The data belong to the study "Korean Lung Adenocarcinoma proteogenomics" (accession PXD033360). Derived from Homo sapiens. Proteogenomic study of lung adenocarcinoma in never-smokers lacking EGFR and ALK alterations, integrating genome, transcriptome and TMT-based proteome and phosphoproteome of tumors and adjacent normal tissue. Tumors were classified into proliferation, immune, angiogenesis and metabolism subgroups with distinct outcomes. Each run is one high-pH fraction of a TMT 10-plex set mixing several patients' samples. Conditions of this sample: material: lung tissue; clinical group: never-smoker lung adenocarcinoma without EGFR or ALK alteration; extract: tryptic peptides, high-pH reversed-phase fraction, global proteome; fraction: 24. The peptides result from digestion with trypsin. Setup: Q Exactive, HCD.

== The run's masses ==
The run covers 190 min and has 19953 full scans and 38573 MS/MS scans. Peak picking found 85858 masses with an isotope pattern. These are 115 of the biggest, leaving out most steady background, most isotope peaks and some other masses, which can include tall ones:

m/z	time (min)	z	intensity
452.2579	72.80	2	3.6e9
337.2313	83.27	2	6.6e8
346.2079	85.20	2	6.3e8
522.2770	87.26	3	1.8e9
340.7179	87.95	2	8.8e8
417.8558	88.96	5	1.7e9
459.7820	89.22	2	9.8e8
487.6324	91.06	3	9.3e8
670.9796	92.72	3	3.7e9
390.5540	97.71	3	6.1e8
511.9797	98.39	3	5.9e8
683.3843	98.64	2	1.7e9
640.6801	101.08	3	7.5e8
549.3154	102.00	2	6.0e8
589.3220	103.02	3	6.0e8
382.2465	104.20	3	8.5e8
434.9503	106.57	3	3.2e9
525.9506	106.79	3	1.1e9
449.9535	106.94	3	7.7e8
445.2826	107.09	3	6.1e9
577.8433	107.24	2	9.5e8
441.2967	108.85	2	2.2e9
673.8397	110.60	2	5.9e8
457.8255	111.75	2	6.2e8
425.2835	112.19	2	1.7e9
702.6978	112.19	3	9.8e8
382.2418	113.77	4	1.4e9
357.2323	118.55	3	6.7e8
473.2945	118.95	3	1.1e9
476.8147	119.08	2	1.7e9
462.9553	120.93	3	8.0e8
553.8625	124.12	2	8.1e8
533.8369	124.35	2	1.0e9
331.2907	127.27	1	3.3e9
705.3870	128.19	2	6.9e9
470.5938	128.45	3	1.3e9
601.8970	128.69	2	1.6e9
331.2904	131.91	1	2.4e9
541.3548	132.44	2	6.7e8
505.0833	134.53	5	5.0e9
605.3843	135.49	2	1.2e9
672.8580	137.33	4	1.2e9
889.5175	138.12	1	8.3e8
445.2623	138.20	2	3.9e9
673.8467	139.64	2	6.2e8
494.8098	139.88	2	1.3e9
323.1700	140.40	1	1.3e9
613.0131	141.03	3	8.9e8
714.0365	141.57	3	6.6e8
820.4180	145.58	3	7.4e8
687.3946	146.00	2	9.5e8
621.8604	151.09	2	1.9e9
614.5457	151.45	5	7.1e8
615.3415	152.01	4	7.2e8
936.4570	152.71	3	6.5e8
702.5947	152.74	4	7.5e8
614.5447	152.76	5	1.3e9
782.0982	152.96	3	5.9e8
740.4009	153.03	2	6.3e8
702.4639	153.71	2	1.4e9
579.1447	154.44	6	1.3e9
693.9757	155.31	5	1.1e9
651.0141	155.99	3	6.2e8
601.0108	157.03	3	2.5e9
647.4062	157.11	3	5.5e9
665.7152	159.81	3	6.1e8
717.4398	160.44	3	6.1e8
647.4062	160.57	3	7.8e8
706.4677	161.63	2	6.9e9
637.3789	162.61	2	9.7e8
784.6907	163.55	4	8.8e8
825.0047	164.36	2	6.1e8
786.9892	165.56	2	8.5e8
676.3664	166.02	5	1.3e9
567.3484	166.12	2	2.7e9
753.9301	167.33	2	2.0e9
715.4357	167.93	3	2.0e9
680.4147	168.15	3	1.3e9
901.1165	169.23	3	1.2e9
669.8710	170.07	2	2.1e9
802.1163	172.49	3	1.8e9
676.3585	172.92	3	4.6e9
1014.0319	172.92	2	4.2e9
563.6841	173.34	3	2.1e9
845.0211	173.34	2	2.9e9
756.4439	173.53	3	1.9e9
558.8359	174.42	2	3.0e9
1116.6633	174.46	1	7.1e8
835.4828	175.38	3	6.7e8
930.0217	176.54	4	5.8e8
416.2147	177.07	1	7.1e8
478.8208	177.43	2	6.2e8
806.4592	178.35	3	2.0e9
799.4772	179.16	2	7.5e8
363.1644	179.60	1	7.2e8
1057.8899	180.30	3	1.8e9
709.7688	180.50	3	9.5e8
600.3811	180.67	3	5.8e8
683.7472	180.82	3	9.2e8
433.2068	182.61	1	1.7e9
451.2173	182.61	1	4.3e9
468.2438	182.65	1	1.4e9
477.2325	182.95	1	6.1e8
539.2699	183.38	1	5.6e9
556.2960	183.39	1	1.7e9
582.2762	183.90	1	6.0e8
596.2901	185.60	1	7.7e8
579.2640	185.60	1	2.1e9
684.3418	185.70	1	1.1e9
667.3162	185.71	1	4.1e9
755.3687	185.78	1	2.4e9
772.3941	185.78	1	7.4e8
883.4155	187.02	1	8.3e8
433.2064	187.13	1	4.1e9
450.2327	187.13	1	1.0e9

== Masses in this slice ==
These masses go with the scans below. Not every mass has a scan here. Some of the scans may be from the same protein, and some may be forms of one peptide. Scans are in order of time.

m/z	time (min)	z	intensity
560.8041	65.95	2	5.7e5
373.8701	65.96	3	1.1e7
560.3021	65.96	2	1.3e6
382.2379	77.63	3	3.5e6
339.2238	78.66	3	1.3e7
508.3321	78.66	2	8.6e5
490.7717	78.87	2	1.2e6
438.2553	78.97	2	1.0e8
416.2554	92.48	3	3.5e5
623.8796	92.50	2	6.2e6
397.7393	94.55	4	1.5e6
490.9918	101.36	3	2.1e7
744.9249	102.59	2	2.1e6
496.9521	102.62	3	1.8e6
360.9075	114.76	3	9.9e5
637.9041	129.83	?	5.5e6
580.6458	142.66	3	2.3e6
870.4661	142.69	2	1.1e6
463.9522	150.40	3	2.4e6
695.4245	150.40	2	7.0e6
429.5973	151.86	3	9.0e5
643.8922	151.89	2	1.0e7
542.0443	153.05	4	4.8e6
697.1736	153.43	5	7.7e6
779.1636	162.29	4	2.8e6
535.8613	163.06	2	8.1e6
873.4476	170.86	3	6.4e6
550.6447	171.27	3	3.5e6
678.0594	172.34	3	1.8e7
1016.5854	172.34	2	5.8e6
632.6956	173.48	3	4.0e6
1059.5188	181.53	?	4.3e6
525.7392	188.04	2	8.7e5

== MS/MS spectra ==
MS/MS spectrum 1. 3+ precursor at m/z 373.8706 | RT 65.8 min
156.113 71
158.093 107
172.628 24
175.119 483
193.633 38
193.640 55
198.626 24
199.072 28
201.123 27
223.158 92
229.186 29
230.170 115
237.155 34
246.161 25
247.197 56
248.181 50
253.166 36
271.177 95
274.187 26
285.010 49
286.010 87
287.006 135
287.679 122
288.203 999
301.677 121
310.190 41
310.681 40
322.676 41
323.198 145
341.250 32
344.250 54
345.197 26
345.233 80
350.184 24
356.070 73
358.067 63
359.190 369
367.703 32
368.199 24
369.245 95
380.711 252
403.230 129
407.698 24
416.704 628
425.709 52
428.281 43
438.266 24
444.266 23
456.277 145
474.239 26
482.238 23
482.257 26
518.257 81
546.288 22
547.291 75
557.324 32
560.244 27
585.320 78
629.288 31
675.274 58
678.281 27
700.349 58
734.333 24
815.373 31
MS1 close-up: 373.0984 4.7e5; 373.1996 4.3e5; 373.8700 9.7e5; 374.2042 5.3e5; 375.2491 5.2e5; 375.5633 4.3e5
Assigned peaks: {"y1 +R": 175.119, "y2 +L": 288.203, "y3 +D": 403.230, "y4 +D": 518.257, "y6 +SE": 734.333, "b1^2+ +(+229.16)-R": 193.640, "b2^2+ +S": 237.155, "b3^2+ +E": 301.677, "b4^2+ +D": 359.190, "b5^2+ +D": 416.704, "y1-NH3": 158.093, "y2-NH3": 271.177, "y5-H2O": 629.288, "b2-NH3": 456.277, "b3-NH3": 585.320, "b4-NH3": 700.349, "b4-H2O^2+": 350.184, "b5-NH3": 815.373, "b5-H2O^2+": 407.698, "parent-NH3^3+": 368.199, "cleaved tag": 230.170}
First choice: (+229.16)-RSEDDLR
Conf.: secure

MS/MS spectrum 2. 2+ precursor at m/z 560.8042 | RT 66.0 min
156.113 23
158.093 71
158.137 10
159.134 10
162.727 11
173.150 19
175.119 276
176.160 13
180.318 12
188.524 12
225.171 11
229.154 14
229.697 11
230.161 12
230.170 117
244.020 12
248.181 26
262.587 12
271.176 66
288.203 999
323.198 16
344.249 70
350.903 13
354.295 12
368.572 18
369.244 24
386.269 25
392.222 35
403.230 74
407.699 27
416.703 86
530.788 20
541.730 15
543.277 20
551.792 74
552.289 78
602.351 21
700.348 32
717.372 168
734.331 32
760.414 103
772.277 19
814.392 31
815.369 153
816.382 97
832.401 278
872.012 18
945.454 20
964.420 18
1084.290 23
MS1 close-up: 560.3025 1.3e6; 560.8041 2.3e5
Assigned peaks: {"y1 +R": 175.119, "y2 +L": 288.203, "y3 +D": 403.230, "y6 +SED": 734.331, "b1 +(+229.16)-R": 386.269, "b3 +SE": 602.351, "b4 +D": 717.372, "b5 +D": 832.401, "b5^2+": 416.703, "y1-NH3": 158.093, "y2-NH3": 271.176, "b4-NH3": 700.348, "b5-H2O": 814.392, "b5-NH3": 815.369, "b5-H2O^2+": 407.699, "parent-NH3^2+": 551.792, "cleaved tag": 230.170, "parent-NH3^2+ isotope": 552.289}
First choice: (+229.16)-RSEDDLR picked at isotope +1
Conf.: secure

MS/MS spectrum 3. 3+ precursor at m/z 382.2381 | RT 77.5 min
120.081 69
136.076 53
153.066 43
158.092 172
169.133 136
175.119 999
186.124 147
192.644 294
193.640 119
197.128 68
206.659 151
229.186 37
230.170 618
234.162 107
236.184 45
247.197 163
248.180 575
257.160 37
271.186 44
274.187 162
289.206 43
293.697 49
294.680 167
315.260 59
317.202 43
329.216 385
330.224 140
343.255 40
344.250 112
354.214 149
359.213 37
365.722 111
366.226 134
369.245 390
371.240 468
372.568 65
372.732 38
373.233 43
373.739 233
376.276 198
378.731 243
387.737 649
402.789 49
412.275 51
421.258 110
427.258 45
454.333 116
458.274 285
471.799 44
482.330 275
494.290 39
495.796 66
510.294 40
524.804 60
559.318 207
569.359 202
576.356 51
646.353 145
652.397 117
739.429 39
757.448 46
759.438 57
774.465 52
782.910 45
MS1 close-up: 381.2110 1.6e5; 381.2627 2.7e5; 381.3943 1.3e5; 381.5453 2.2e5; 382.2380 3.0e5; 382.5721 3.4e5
Assigned peaks: {"y1 +R": 175.119, "y2 +V": 274.187, "y3 +P": 371.240, "y3^2+": 186.124, "y4 +S": 458.274, "y5 +T": 559.318, "y6 +S": 646.353, "y7 +L": 759.438, "b1^2+ +(+229.16)-R": 193.640, "b3^2+ +LS": 293.697, "b5 +TS": 774.465, "b5^2+": 387.737, "y1-NH3": 158.092, "y2-NH3": 257.160, "y3-NH3": 354.214, "b2-NH3": 482.330, "b3-NH3": 569.359, "b5-H2O^2+": 378.731, "b6-H2O^2+": 427.258, "int. PV-CO": 169.133, "int. PV": 197.128, "cleaved tag": 230.170}
First choice: (+229.16)-RLSTSPVR
Conf.: secure

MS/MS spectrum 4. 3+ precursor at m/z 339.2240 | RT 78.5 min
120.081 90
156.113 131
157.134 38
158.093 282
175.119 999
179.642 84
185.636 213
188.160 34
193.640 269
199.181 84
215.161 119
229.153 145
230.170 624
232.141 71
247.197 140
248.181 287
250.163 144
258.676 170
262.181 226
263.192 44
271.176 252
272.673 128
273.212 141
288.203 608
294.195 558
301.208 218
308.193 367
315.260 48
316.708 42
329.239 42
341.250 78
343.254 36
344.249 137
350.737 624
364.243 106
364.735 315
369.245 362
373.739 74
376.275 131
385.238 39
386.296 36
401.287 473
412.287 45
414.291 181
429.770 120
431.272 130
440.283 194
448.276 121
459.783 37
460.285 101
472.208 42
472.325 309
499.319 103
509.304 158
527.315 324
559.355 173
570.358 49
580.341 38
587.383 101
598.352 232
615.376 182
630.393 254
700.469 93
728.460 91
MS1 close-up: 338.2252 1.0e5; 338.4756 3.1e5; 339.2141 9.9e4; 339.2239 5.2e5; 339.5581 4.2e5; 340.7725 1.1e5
Assigned peaks: {"y1 +R": 175.119, "y2 +L": 288.203, "y3 +I": 401.287, "y4 +A": 472.325, "y5 +S": 559.355, "y6 +A": 630.393, "b1^2+ +(+229.16)-R": 193.640, "b3^2+ +AS": 272.673, "b4 +A": 615.376, "b4^2+": 308.193, "b5 +I": 728.460, "b5^2+": 364.735, "y1-NH3": 158.093, "y2-NH3": 271.176, "b2-NH3": 440.283, "b3-NH3": 527.315, "b4-NH3": 598.352, "a4": 587.383, "a5": 700.469, "cleaved tag": 230.170}
First choice: (+229.16)-RASAILR
Conf.: secure

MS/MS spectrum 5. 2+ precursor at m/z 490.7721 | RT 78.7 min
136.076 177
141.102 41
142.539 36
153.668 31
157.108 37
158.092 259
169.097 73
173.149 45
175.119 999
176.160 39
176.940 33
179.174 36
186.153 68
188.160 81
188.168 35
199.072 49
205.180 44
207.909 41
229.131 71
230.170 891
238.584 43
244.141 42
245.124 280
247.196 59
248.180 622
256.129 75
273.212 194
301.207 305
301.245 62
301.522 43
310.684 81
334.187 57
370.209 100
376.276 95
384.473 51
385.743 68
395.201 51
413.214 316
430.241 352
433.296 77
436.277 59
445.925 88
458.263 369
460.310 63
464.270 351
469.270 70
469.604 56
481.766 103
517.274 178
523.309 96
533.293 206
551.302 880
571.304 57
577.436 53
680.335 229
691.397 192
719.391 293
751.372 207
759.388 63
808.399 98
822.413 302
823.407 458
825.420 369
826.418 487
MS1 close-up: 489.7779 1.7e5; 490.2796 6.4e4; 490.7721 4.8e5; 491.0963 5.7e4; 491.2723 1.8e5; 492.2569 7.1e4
Assigned peaks: {"y1 +R": 175.119, "y4 +PAS": 430.241, "y5 +S": 517.274, "y6 +Y": 680.335, "b1 +(+229.16)-A": 301.207, "b2 +Y": 464.270, "b3 +S": 551.302, "b5 +PA": 719.391, "y1-H2O": 157.108, "y1-NH3": 158.092, "y2-H2O": 244.141, "y2-NH3": 245.124, "y4-NH3": 413.214, "b3-H2O": 533.293, "a1": 273.212, "a2": 436.277, "a3": 523.309, "a5": 691.397, "parent-H2O^2+": 481.766, "int. PA-CO": 141.102, "int. PA": 169.097, "int. SPA": 256.129, "immonium Y": 136.076, "cleaved tag": 230.170}
First choice: (+229.16)-AYSPASR
Conf.: probable

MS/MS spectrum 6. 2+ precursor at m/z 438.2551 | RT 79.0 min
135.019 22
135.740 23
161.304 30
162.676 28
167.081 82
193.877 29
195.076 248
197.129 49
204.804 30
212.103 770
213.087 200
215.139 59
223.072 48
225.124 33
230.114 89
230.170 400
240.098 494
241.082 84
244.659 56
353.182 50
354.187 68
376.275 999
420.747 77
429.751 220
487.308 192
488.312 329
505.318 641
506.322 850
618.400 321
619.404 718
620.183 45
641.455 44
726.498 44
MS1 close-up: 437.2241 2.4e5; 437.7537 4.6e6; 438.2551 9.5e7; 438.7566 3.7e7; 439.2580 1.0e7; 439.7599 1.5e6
Assigned peaks: none made
First choice: no confident match

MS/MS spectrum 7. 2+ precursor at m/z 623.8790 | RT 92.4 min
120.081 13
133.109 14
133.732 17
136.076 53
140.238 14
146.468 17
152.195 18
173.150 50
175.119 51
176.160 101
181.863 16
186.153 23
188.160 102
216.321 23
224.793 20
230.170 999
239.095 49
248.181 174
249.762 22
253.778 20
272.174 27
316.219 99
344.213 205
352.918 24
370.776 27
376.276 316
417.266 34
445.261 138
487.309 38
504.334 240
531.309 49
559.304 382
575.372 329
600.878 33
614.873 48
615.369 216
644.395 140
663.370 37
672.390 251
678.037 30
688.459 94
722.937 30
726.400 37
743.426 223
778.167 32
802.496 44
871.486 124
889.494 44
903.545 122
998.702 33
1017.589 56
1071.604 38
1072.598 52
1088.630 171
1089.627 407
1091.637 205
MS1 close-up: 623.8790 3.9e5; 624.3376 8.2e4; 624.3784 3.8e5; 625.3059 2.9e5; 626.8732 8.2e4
Assigned peaks: {"y1 +K(+229.16)": 376.276, "y2 +Q": 504.334, "y3 +A": 575.372, "y4 +I": 688.459, "y5 +N": 802.496, "y6 +T": 903.545, "b1 +(+229.16)-N": 344.213, "b2 +T": 445.261, "b3 +N": 559.304, "b4 +I": 672.390, "b5 +A": 743.426, "b6 +Q": 871.486, "y2-NH3": 487.309, "b5-NH3": 726.400, "a1": 316.219, "a2": 417.266, "a3": 531.309, "a4": 644.395, "parent-H2O^2+": 614.873, "parent-NH3^2+": 615.369, "cleaved tag": 230.170}
First choice: (+229.16)-NTNIAQK(+229.16)
Conf.: secure

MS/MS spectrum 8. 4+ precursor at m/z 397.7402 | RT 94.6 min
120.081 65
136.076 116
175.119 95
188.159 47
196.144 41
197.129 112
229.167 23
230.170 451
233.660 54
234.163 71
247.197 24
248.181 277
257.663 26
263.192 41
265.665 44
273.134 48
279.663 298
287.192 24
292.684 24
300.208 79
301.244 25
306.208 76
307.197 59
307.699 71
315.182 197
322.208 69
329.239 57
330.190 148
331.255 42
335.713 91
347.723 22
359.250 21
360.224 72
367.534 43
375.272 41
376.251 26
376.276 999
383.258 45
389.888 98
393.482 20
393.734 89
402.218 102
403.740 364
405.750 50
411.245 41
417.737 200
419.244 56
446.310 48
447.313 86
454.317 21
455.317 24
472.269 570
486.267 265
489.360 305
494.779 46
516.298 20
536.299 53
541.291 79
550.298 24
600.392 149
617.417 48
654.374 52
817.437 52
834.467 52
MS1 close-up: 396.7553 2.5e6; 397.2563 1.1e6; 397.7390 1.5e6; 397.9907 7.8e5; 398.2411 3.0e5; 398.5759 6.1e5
Assigned peaks: {"y1 +K(+229.16)": 376.276, "y2 +L": 489.360, "y3 +Q": 617.417, "b1 +(+229.16)-G": 287.192, "b2 +D": 402.218, "b3^2+ +R": 279.663, "b5 +IY": 834.467, "b5^2+": 417.737, "b6^2+ +H": 486.267, "b7^2+ +Q": 550.298, "y1-NH3": 359.250, "y3-NH3": 600.392, "b3-NH3": 541.291, "b4-NH3": 654.374, "b5-NH3": 817.437, "parent-NH3^4+": 393.482, "immonium Y": 136.076, "cleaved tag": 230.170}
First choice: (+229.16)-GDRIYHQLK(+229.16)
Conf.: secure

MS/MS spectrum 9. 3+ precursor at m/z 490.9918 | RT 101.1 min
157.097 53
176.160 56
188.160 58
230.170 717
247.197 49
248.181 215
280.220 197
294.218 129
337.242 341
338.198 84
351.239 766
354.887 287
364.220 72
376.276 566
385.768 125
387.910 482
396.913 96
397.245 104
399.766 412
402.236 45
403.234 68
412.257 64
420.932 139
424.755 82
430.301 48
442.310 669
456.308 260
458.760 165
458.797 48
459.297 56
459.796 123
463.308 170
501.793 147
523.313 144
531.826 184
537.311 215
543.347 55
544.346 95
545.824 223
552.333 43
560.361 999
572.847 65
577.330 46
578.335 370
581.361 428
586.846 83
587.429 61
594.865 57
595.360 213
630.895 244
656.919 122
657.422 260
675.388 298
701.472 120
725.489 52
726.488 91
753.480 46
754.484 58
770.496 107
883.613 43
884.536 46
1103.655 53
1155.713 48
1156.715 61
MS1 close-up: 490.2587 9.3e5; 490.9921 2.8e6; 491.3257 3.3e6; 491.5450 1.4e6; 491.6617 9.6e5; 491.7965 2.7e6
Assigned peaks: {"y1 +K(+229.16)": 376.276, "y2 +S": 463.308, "y3 +P": 560.361, "y5 +PL": 770.496, "y6 +N": 884.536, "b1 +(+229.16)-K(+229.16)": 587.429, "b1^2+": 294.218, "b2 +N": 701.472, "b2^2+": 351.239, "b3^2+ +P": 399.766, "b4^2+ +L": 456.308, "cleaved tag": 230.170}
First choice: (+229.16)-K(+229.16)NPLPSK(+229.16)
Conf.: secure

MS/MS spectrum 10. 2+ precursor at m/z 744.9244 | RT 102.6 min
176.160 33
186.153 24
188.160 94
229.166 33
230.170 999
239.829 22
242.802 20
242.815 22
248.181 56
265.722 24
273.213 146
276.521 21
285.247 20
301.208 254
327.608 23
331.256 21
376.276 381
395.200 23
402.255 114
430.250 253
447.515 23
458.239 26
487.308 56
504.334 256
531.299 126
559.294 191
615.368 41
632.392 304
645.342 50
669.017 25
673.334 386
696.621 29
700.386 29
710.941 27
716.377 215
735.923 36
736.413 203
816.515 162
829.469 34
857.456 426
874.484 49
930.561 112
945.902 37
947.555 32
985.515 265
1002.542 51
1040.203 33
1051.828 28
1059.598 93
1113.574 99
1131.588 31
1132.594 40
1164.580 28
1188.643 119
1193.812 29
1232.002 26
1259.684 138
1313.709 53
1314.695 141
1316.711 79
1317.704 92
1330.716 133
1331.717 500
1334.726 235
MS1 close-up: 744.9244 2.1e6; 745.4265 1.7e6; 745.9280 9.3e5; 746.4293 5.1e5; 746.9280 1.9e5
Assigned peaks: {"y1 +K(+229.16)": 376.276, "y2 +Q": 504.334, "y3 +Q": 632.392, "y5 +AL": 816.515, "y6 +N": 930.561, "y7 +E": 1059.598, "y8 +E": 1188.643, "b1 +(+229.16)-A": 301.208, "b2 +E": 430.250, "b3 +E": 559.294, "b4 +N": 673.334, "b6 +AL": 857.456, "b7 +Q": 985.515, "b8 +Q": 1113.574, "y2-NH3": 487.308, "y3-NH3": 615.368, "a1": 273.213, "a2": 402.255, "a3": 531.299, "a4": 645.342, "parent-H2O^2+": 735.923, "parent-NH3^2+": 736.413, "cleaved tag": 230.170}
First choice: (+229.16)-AEENALQQK(+229.16)
Conf.: secure

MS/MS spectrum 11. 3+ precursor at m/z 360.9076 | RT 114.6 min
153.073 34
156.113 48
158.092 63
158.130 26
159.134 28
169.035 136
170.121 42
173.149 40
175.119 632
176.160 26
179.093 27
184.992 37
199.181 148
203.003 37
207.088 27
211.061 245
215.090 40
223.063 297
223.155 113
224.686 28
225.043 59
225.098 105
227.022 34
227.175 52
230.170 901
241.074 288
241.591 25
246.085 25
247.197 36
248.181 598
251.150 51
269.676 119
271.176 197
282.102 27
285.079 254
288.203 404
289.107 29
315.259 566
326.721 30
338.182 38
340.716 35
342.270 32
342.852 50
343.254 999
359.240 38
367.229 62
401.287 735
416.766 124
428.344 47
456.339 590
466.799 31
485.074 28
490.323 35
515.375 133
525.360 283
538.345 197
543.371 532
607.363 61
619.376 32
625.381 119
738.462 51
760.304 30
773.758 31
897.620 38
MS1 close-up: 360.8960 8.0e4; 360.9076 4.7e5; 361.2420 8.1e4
Assigned peaks: {"y1 +R": 175.119, "y2 +I": 288.203, "y3 +I": 401.287, "y4 +H": 538.345, "y4^2+": 269.676, "y5 +S": 625.381, "y6 +I": 738.462, "b1 +(+229.16)-I": 343.254, "b2 +I": 456.339, "b3 +S": 543.371, "b4^2+ +H": 340.716, "y1-NH3": 158.092, "y2-NH3": 271.176, "y5-H2O": 607.363, "b3-H2O": 525.360, "a1": 315.259, "a2": 428.344, "a3": 515.375, "int. II-CO": 199.181, "int. SH-H2O": 207.088, "int. HI-CO": 223.155, "int. SH": 225.098, "int. II": 227.175, "int. HI": 251.150, "int. ISH": 338.182, "cleaved tag": 230.170}
First choice: (+229.16)-IISHIIR
Conf.: probable
Could also be: (+229.16)-LLSHLLR (outside chance)

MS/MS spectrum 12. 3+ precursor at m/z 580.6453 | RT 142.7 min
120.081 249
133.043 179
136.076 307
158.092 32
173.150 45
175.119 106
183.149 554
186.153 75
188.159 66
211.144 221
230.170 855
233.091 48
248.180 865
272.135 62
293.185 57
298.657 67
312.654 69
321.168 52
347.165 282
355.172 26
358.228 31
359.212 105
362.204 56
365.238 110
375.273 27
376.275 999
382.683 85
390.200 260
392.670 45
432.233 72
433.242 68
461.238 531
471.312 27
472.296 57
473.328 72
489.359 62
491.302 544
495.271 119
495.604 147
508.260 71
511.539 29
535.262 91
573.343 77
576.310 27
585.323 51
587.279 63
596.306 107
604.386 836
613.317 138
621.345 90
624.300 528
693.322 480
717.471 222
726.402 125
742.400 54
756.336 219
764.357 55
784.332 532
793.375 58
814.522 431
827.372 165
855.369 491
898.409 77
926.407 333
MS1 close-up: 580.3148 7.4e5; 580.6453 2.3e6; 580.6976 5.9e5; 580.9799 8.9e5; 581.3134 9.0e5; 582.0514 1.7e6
Assigned peaks: {"y1 +K(+229.16)": 376.275, "y2 +D": 491.302, "y3 +L": 604.386, "y4 +I": 717.471, "y5 +P": 814.522, "b1 +(+229.16)-C(+57.02)": 390.200, "b2 +A": 461.238, "b3 +Y": 624.300, "b4 +C(+57.02)": 784.332, "b5 +A": 855.369, "b6 +A": 926.407, "a1": 362.204, "a2": 433.242, "a3": 596.306, "a4": 756.336, "a5": 827.372, "a6": 898.409, "int. PI-CO": 183.149, "int. PI": 211.144, "immonium C(cam)": 133.043, "immonium Y": 136.076, "cleaved tag": 230.170}
First choice: (+229.16)-C(+57.02)AYC(+57.02)AAPILDK(+229.16)
Conf.: secure

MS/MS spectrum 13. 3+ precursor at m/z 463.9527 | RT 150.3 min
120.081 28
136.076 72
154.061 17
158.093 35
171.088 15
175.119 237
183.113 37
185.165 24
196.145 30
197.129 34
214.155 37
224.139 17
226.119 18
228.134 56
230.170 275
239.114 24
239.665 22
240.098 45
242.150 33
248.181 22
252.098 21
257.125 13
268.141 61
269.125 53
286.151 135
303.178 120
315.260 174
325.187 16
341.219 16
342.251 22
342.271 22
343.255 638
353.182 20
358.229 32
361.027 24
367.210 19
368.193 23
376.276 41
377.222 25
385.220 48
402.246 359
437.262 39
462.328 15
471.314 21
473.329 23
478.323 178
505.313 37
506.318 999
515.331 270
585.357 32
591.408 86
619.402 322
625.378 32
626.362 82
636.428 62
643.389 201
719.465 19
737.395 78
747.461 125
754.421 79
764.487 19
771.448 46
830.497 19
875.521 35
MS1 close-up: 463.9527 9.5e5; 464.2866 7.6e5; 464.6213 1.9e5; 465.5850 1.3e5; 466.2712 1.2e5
Assigned peaks: {"y1 +R": 175.119, "y2 +Q": 303.178, "y3 +V": 402.246, "y4 +I": 515.331, "y5 +Q": 643.389, "y6 +Q": 771.448, "b1 +(+229.16)-L": 343.255, "b2 +Y": 506.318, "b3 +I": 619.402, "b4 +Q": 747.461, "b5 +Q": 875.521, "y1-NH3": 158.093, "y2-NH3": 286.151, "y3-NH3": 385.220, "y5-NH3": 626.362, "y6-NH3": 754.421, "a1": 315.260, "a2": 478.323, "a3": 591.408, "a4": 719.465, "int. IQ-CO": 214.155, "int. VQ": 228.134, "int. IQ": 242.150, "int. QQ": 257.125, "int. QIV": 341.219, "immonium Y": 136.076, "cleaved tag": 230.170}
First choice: (+229.16)-LYIQQIVQR
Conf.: secure

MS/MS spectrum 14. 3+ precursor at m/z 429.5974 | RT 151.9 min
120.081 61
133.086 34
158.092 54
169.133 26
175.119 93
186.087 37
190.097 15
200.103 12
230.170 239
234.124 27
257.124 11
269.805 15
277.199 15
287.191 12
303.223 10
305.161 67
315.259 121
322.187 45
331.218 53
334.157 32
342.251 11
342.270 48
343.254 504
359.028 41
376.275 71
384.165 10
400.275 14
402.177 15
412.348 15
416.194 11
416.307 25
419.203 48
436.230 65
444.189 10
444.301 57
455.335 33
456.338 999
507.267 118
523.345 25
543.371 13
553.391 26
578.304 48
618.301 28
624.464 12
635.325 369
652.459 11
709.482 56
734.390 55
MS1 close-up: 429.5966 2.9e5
Assigned peaks: {"y1 +R": 175.119, "y2 +F": 322.187, "y3 +N": 436.230, "y4 +A": 507.267, "y5 +A": 578.304, "y6 +G": 635.325, "y7 +V": 734.390, "b1 +(+229.16)-I": 343.254, "b2 +L": 456.338, "b3 +P": 553.391, "b4 +V": 652.459, "b5 +G": 709.482, "y1-NH3": 158.092, "y2-NH3": 305.161, "y3-NH3": 419.203, "y6-NH3": 618.301, "a1": 315.259, "a4": 624.464, "int. AN": 186.087, "int. GAA": 200.103, "int. AAN": 257.124, "immonium F": 120.081, "cleaved tag": 230.170}
First choice: (+229.16)-ILPVGAANFR
Conf.: secure

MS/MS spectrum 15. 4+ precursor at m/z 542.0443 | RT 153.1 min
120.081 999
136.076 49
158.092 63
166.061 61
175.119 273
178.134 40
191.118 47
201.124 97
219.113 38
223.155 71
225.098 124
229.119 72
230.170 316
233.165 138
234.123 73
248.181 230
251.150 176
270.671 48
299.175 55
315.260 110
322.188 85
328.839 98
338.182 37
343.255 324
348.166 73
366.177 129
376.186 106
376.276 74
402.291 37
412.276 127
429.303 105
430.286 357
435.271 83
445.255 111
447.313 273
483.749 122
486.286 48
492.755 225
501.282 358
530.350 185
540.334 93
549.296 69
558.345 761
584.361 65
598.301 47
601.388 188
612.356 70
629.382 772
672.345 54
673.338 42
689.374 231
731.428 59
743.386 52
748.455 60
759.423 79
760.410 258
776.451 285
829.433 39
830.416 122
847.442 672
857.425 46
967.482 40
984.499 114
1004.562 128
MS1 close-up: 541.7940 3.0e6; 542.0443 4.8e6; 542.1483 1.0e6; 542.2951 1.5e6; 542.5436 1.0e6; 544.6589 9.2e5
Assigned peaks: {"y1 +R": 175.119, "y2 +F": 322.188, "y3 +L": 435.271, "b1 +(+229.16)-L": 343.255, "b2 +S": 430.286, "b3 +Q": 558.345, "b4 +A": 629.382, "b5 +F": 776.451, "b7 +ID": 1004.562, "y1-NH3": 158.092, "y6-CH4SO": 689.374, "y7-CH4SO": 760.410, "y8-CH4SO": 847.442, "y9-CH4SO": 984.499, "b2-H2O": 412.276, "b3-H2O": 540.334, "b4-NH3": 612.356, "b5-NH3": 759.423, "b14-NH3^2+": 857.425, "a1": 315.260, "a2": 402.291, "a3": 530.350, "a4": 601.388, "a5": 748.455, "int. AF-CO": 191.118, "int. ID-CO": 201.124, "int. AF": 219.113, "int. LH-CO": 223.155, "int. HS": 225.098, "int. ID": 229.119, "int. LH": 251.150, "int. LHS": 338.182, "int. DLH": 366.177, "int. FID": 376.186, "immonium F": 120.081, "cleaved tag": 230.170}
First choice: (+229.16)-LSQAFIDLHSAGNM(+15.99)LFR
Conf.: favoured

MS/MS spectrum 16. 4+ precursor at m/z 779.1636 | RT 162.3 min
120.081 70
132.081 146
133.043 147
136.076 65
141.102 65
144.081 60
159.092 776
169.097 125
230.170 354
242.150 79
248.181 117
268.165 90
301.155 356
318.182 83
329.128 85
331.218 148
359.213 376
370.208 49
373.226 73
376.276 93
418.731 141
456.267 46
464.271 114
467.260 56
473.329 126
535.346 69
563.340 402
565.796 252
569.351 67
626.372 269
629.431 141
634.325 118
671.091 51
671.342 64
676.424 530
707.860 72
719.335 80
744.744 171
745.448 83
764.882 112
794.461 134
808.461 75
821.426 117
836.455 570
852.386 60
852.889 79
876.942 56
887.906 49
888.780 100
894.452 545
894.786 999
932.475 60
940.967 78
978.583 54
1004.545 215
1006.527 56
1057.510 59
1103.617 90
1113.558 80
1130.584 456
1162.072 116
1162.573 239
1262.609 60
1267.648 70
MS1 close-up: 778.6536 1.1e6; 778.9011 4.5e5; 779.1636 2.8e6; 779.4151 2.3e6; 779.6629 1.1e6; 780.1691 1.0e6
Assigned peaks: {"y1 +K(+229.16)": 376.276, "y2 +P": 473.329, "y3 +R": 629.431, "y7": 1130.584, "y7^2+": 565.796, "y8 +H": 1267.648, "y8^2+": 634.325, "y9^2+ +F": 707.860, "y10^2+ +N": 764.882, "y11^2+ +L": 821.426, "b2 +(+229.16)-FS": 464.271, "b3 +V": 563.340, "b4 +I": 676.424, "b5 +C(+57.02)": 836.455, "b7 +PA": 1004.545, "b8 +V": 1103.617, "y7-NH3": 1113.558, "y12-NH3^2+": 876.942, "y13-NH3^2+": 940.967, "a3": 535.346, "a5": 808.461, "int. PAV": 268.165, "int. C(+57.02)PA": 329.128, "int. LQQ": 370.208, "immonium F": 120.081, "immonium C(cam)": 133.043, "cleaved tag": 230.170}
First choice: (+229.16)-FSVIC(+57.02)PAVLQQLNFHPC(+57.02)EDRPK(+229.16)
Conf.: secure

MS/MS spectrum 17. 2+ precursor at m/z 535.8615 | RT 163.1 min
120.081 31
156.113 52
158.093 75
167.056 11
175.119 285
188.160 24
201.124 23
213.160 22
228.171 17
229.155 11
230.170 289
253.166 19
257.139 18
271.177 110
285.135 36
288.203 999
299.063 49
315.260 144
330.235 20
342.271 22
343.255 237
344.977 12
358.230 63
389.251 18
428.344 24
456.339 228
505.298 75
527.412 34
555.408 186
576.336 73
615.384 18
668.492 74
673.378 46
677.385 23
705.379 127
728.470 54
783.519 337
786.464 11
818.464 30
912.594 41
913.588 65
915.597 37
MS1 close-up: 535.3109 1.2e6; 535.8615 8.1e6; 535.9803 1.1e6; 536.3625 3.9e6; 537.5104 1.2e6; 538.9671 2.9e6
Assigned peaks: {"y1 +R": 175.119, "y2 +L": 288.203, "y5 +VLD": 615.384, "y6 +L": 728.470, "b1 +(+229.16)-I": 343.255, "b2 +L": 456.339, "b3 +V": 555.408, "b4 +L": 668.492, "b5 +D": 783.519, "y1-NH3": 158.093, "y2-NH3": 271.177, "a1": 315.260, "a2": 428.344, "a3": 527.412, "int. LV": 213.160, "cleaved tag": 230.170}
First choice: (+229.16)-ILVLDLR
Conf.: probable
Could also be: (+229.16)-IIVLDLR (outside chance)

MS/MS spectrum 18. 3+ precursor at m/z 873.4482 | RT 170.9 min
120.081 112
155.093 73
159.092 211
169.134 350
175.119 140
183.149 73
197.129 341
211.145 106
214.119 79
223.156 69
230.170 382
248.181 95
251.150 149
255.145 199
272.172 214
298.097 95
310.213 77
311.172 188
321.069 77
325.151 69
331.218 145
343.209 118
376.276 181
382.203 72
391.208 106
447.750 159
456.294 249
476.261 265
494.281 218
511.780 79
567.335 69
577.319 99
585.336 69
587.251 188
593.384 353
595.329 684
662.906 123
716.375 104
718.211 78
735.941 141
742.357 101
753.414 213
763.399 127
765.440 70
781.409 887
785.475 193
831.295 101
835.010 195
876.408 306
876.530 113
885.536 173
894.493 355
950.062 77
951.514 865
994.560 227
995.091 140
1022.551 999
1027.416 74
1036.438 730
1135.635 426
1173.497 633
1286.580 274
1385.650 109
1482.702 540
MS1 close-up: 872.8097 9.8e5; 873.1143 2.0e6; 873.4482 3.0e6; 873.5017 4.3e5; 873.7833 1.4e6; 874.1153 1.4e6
Assigned peaks: {"y1 +R": 175.119, "y2 +P": 272.172, "y3 +A": 343.209, "y4 +L": 456.294, "y5 +E": 585.336, "y6 +M": 716.375, "y7 +C(+57.02)": 876.408, "y8 +C(+57.02)": 1036.438, "y9 +H": 1173.497, "y9^2+": 587.251, "y10 +L": 1286.580, "y11 +V": 1385.650, "y12 +P": 1482.702, "b1 +(+229.16)-T": 331.218, "b2 +Y": 494.281, "b3 +T": 595.329, "b4 +W": 781.409, "b5 +L": 894.493, "b6 +G": 951.514, "b7 +A": 1022.551, "b8 +L": 1135.635, "y2-NH3": 255.145, "b3-H2O": 577.319, "b4-H2O": 763.399, "a3": 567.335, "a4": 753.414, "a7": 994.560, "int. PV-CO": 169.134, "int. LP-CO": 183.149, "int. PV": 197.129, "int. LP": 211.145, "int. LH-CO": 223.156, "int. LH": 251.150, "int. HC(+57.02)": 298.097, "int. LPV": 310.213, "int. C(+57.02)C(+57.02)": 321.069, "immonium W": 159.092, "cleaved tag": 230.170}
First choice: (+229.16)-TYTWLGALPVLHC(+57.02)C(+57.02)MELAPR picked at isotope +1
Conf.: secure

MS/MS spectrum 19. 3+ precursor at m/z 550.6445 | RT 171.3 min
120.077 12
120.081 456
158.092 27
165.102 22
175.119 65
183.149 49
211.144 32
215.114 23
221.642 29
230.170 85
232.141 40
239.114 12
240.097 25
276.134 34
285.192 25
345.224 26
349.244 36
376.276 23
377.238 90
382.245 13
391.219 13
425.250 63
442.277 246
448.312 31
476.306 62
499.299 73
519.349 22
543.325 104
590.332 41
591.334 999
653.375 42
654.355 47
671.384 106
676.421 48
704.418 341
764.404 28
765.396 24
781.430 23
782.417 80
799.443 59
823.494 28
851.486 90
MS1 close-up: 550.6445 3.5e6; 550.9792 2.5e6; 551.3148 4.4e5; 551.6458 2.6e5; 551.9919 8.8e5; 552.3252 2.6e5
Assigned peaks: {"y1 +R": 175.119, "y2 +G": 232.141, "y3 +L": 345.224, "y4 +P": 442.277, "y4^2+": 221.642, "y5 +T": 543.325, "y6 +Q": 671.384, "y7 +Q": 799.443, "b1 +(+229.16)-F": 377.238, "b2 +V": 476.306, "b3 +D": 591.334, "b4 +I": 704.418, "b5 +F": 851.486, "y1-NH3": 158.092, "y2-NH3": 215.114, "y4-NH3": 425.250, "y6-H2O": 653.375, "y6-NH3": 654.355, "y7-H2O": 781.430, "y7-NH3": 782.417, "y7-H2O^2+": 391.219, "a1": 349.244, "a2": 448.312, "a4": 676.421, "a5": 823.494, "int. PL-CO": 183.149, "int. PL": 211.144, "int. FQ": 276.134, "immonium F": 120.081, "cleaved tag": 230.170}
First choice: (+229.16)-FVDIFQQTPLGR
Conf.: secure

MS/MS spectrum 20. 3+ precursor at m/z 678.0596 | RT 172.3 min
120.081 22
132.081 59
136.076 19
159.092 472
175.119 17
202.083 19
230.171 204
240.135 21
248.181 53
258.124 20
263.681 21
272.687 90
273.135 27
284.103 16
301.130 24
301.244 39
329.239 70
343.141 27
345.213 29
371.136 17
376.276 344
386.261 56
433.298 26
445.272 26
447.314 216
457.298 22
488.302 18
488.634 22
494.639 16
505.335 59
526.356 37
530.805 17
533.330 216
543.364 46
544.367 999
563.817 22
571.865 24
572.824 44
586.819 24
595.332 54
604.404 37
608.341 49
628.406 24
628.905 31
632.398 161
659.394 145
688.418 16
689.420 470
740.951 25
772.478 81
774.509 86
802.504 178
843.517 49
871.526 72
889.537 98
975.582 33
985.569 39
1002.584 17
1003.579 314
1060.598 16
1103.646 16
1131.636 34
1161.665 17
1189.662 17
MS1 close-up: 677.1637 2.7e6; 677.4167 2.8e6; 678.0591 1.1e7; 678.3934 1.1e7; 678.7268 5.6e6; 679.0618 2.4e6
Assigned peaks: {"y1 +K(+229.16)": 376.276, "y2 +A": 447.314, "y3 +P": 544.367, "y3^2+": 272.687, "y4 +D": 659.394, "y5 +L": 772.478, "y6 +A": 843.517, "b1 +(+229.16)-V": 329.239, "b2 +G": 386.261, "b3 +F": 533.330, "b4 +V": 632.398, "b5 +G": 689.420, "b6 +I": 802.504, "b7 +S": 889.537, "b8 +N": 1003.579, "b9 +W": 1189.662, "y3-H2O": 526.356, "b7-H2O": 871.526, "b8-H2O": 985.569, "a1": 301.244, "a3": 505.335, "a4": 604.404, "a6": 774.509, "a8": 975.582, "a9": 1161.665, "int. SN": 202.083, "int. WA": 258.124, "int. NW-CO": 273.135, "int. NW": 301.130, "immonium F": 120.081, "immonium W": 159.092, "cleaved tag": 230.171}
First choice: (+229.16)-VGFVGISNWALDPAK(+229.16)
Conf.: secure

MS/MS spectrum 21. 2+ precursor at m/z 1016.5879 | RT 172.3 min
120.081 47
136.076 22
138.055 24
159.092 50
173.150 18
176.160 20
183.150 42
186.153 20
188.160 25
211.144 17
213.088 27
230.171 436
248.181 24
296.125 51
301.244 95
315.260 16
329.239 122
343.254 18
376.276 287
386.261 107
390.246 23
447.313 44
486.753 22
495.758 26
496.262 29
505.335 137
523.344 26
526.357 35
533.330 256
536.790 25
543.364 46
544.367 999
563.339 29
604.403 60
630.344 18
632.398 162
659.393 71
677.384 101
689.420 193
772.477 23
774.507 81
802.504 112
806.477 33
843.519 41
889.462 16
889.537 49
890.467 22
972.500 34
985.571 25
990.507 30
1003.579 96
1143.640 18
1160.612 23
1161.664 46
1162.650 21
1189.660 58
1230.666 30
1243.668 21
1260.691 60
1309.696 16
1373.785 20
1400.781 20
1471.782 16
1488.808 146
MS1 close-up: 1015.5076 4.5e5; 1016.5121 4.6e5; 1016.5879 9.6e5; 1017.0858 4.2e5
The same neutral mass as scan 20, in a different charge state and at about the same time. The peaks in common include scan 20's b8, b9, y1, y2, y3, y4, y5 and y6.
Assigned peaks: {"y1 +K(+229.16)": 376.276, "y2 +A": 447.313, "y3 +P": 544.367, "y4 +D": 659.393, "y5 +L": 772.477, "y6 +A": 843.519, "y8 +NW": 1143.640, "y9 +S": 1230.666, "y11 +GI": 1400.781, "b1 +(+229.16)-V": 329.239, "b2 +G": 386.261, "b3 +F": 533.330, "b4 +V": 632.398, "b5 +G": 689.420, "b6 +I": 802.504, "b7 +S": 889.537, "b8 +N": 1003.579, "b9 +W": 1189.660, "b10 +A": 1260.691, "b11 +L": 1373.785, "b12 +D": 1488.808, "y3-H2O": 526.357, "b8-H2O": 985.571, "b10-NH3": 1243.668, "b12-NH3": 1471.782, "a1": 301.244, "a3": 505.335, "a4": 604.403, "a6": 774.507, "a9": 1161.664, "int. DP": 213.088, "immonium F": 120.081, "immonium W": 159.092, "cleaved tag": 230.171}
First choice: (+229.16)-VGFVGISNWALDPAK(+229.16)
Conf.: secure

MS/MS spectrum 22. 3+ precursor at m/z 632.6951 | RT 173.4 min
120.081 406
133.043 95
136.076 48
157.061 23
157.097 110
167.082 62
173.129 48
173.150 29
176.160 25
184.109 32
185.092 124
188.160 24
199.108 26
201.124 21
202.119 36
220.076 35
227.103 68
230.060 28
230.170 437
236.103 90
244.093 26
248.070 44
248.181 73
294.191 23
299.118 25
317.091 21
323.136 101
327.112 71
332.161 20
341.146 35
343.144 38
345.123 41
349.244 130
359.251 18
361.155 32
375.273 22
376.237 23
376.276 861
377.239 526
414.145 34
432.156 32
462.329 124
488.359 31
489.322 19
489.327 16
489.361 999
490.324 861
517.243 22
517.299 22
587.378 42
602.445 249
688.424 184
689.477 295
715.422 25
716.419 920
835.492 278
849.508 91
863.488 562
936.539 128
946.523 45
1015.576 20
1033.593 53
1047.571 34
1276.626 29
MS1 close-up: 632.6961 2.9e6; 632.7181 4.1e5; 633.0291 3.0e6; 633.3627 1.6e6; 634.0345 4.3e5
Assigned peaks: {"y1 +K(+229.16)": 376.276, "y2 +L": 489.361, "y3 +L": 602.445, "y4 +S": 689.477, "y5 +C(+57.02)": 849.508, "y6 +S": 936.539, "y7 +P": 1033.593, "y7^2+": 517.299, "b1 +(+229.16)-F": 377.239, "b2 +L": 490.324, "b3 +P": 587.378, "b4 +E": 716.419, "b5 +F": 863.488, "b7 +PS": 1047.571, "y1-NH3": 359.251, "y7-H2O": 1015.576, "b9-H2O": 1276.626, "a1": 349.244, "a2": 462.329, "a4": 688.424, "a5": 835.492, "int. PS-CO": 157.097, "int. PS-H2O": 167.082, "int. SL-CO": 173.129, "int. PS": 185.092, "int. PE-CO": 199.108, "int. SL": 201.124, "int. SC(+57.02)-CO": 220.076, "int. PE": 227.103, "int. SC(+57.02)-H2O": 230.060, "int. SC(+57.02)": 248.070, "int. PSC(+57.02)-H2O": 327.112, "int. FPS": 332.161, "int. C(+57.02)SL-H2O": 343.144, "int. PSC(+57.02)": 345.123, "int. C(+57.02)SL": 361.155, "int. PSC(+57.02)S": 432.156, "immonium F": 120.081, "immonium C(cam)": 133.043, "cleaved tag": 230.170}
First choice: (+229.16)-FLPEFPSC(+57.02)SLLK(+229.16)
Conf.: secure

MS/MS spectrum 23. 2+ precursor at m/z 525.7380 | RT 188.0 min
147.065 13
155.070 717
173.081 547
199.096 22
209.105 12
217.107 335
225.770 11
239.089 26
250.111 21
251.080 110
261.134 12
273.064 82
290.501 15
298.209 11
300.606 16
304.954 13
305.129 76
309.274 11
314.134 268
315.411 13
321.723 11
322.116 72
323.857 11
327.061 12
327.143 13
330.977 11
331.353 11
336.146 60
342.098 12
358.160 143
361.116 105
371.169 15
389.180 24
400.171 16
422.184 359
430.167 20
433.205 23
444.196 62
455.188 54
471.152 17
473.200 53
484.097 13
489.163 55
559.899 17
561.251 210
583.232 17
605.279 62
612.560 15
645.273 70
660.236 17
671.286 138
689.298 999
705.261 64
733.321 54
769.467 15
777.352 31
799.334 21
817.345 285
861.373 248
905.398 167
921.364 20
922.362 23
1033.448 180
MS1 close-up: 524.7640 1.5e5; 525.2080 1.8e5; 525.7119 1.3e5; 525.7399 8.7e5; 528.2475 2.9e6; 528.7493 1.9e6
Assigned peaks: none made
First choice: no reliable match

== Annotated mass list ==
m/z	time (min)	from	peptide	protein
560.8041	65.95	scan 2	(+229.16)-RSEDDLR picked at isotope +1	DSP
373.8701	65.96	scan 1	(+229.16)-RSEDDLR	DSP
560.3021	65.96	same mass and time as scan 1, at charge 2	(+229.16)-RSEDDLR	DSP
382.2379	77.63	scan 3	(+229.16)-RLSTSPVR	EPB41L3
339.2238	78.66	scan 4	(+229.16)-RASAILR	RPL28
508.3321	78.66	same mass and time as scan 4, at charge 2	(+229.16)-RASAILR	RPL28
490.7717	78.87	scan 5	(+229.16)-AYSPASR	RNF213
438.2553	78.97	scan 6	not assigned	-
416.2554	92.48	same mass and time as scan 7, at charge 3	(+229.16)-NTNIAQK(+229.16)	DSP
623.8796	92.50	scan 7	(+229.16)-NTNIAQK(+229.16)	DSP
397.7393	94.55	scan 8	(+229.16)-GDRIYHQLK(+229.16)	VARS1
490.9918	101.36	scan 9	(+229.16)-K(+229.16)NPLPSK(+229.16)	TMSB4X
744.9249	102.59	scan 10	(+229.16)-AEENALQQK(+229.16)	DSP
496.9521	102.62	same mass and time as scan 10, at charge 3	(+229.16)-AEENALQQK(+229.16)	DSP
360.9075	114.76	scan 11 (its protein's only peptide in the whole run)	(+229.16)-IISHIIR	NBEAL1 (or a close relative) (rests on one peptide)
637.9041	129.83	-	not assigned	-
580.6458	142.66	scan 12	(+229.16)-C(+57.02)AYC(+57.02)AAPILDK(+229.16)	LPXN
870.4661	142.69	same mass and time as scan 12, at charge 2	(+229.16)-C(+57.02)AYC(+57.02)AAPILDK(+229.16)	LPXN
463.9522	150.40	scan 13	(+229.16)-LYIQQIVQR	RNF213
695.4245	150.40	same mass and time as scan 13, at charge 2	(+229.16)-LYIQQIVQR	RNF213
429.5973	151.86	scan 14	(+229.16)-ILPVGAANFR	ENO1
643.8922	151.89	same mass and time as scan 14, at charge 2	(+229.16)-ILPVGAANFR	ENO1
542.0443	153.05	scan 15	(+229.16)-LSQAFIDLHSAGNM(+15.99)LFR (uncertain)	RNF213, if the peptide is right
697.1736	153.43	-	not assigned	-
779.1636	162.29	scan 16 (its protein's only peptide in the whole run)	(+229.16)-FSVIC(+57.02)PAVLQQLNFHPC(+57.02)EDRPK(+229.16)	SLC39A8 (rests on one peptide)
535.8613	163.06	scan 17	(+229.16)-ILVLDLR	LRRC40 (or a close relative)
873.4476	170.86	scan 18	(+229.16)-TYTWLGALPVLHC(+57.02)C(+57.02)MELAPR picked at isotope +1	RNF213
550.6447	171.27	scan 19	(+229.16)-FVDIFQQTPLGR	RNF213
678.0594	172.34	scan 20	(+229.16)-VGFVGISNWALDPAK(+229.16)	RNF213
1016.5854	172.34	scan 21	(+229.16)-VGFVGISNWALDPAK(+229.16)	RNF213
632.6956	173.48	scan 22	(+229.16)-FLPEFPSC(+57.02)SLLK(+229.16)	LRRC40
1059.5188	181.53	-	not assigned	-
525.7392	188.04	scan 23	not assigned	-

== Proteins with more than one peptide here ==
- Scans 1, 2, 7 and 10: 3 peptides of Desmoplakin (DSP, P15924). These scans cover residues 302-308, 1270-1278 and 1628-1634 of its 2871 residues.
- Scans 5, 13, 18, 19, 20 and 21: 5 peptides of E3 ubiquitin-protein ligase RNF213 (RNF213, Q63HN8). These scans cover residues 688-707, 2592-2600, 2879-2893, 3739-3750 and 4207-4213 of its 5207 residues. Scan 15 may belong here too.
- Scans 17 and 22: 2 peptides of Leucine-rich repeat-containing protein 40 (LRRC40, Q9H9A6). These scans cover residues 257-268 and 291-297 of its 602 residues. 1 of the peptides could also come from a close relative.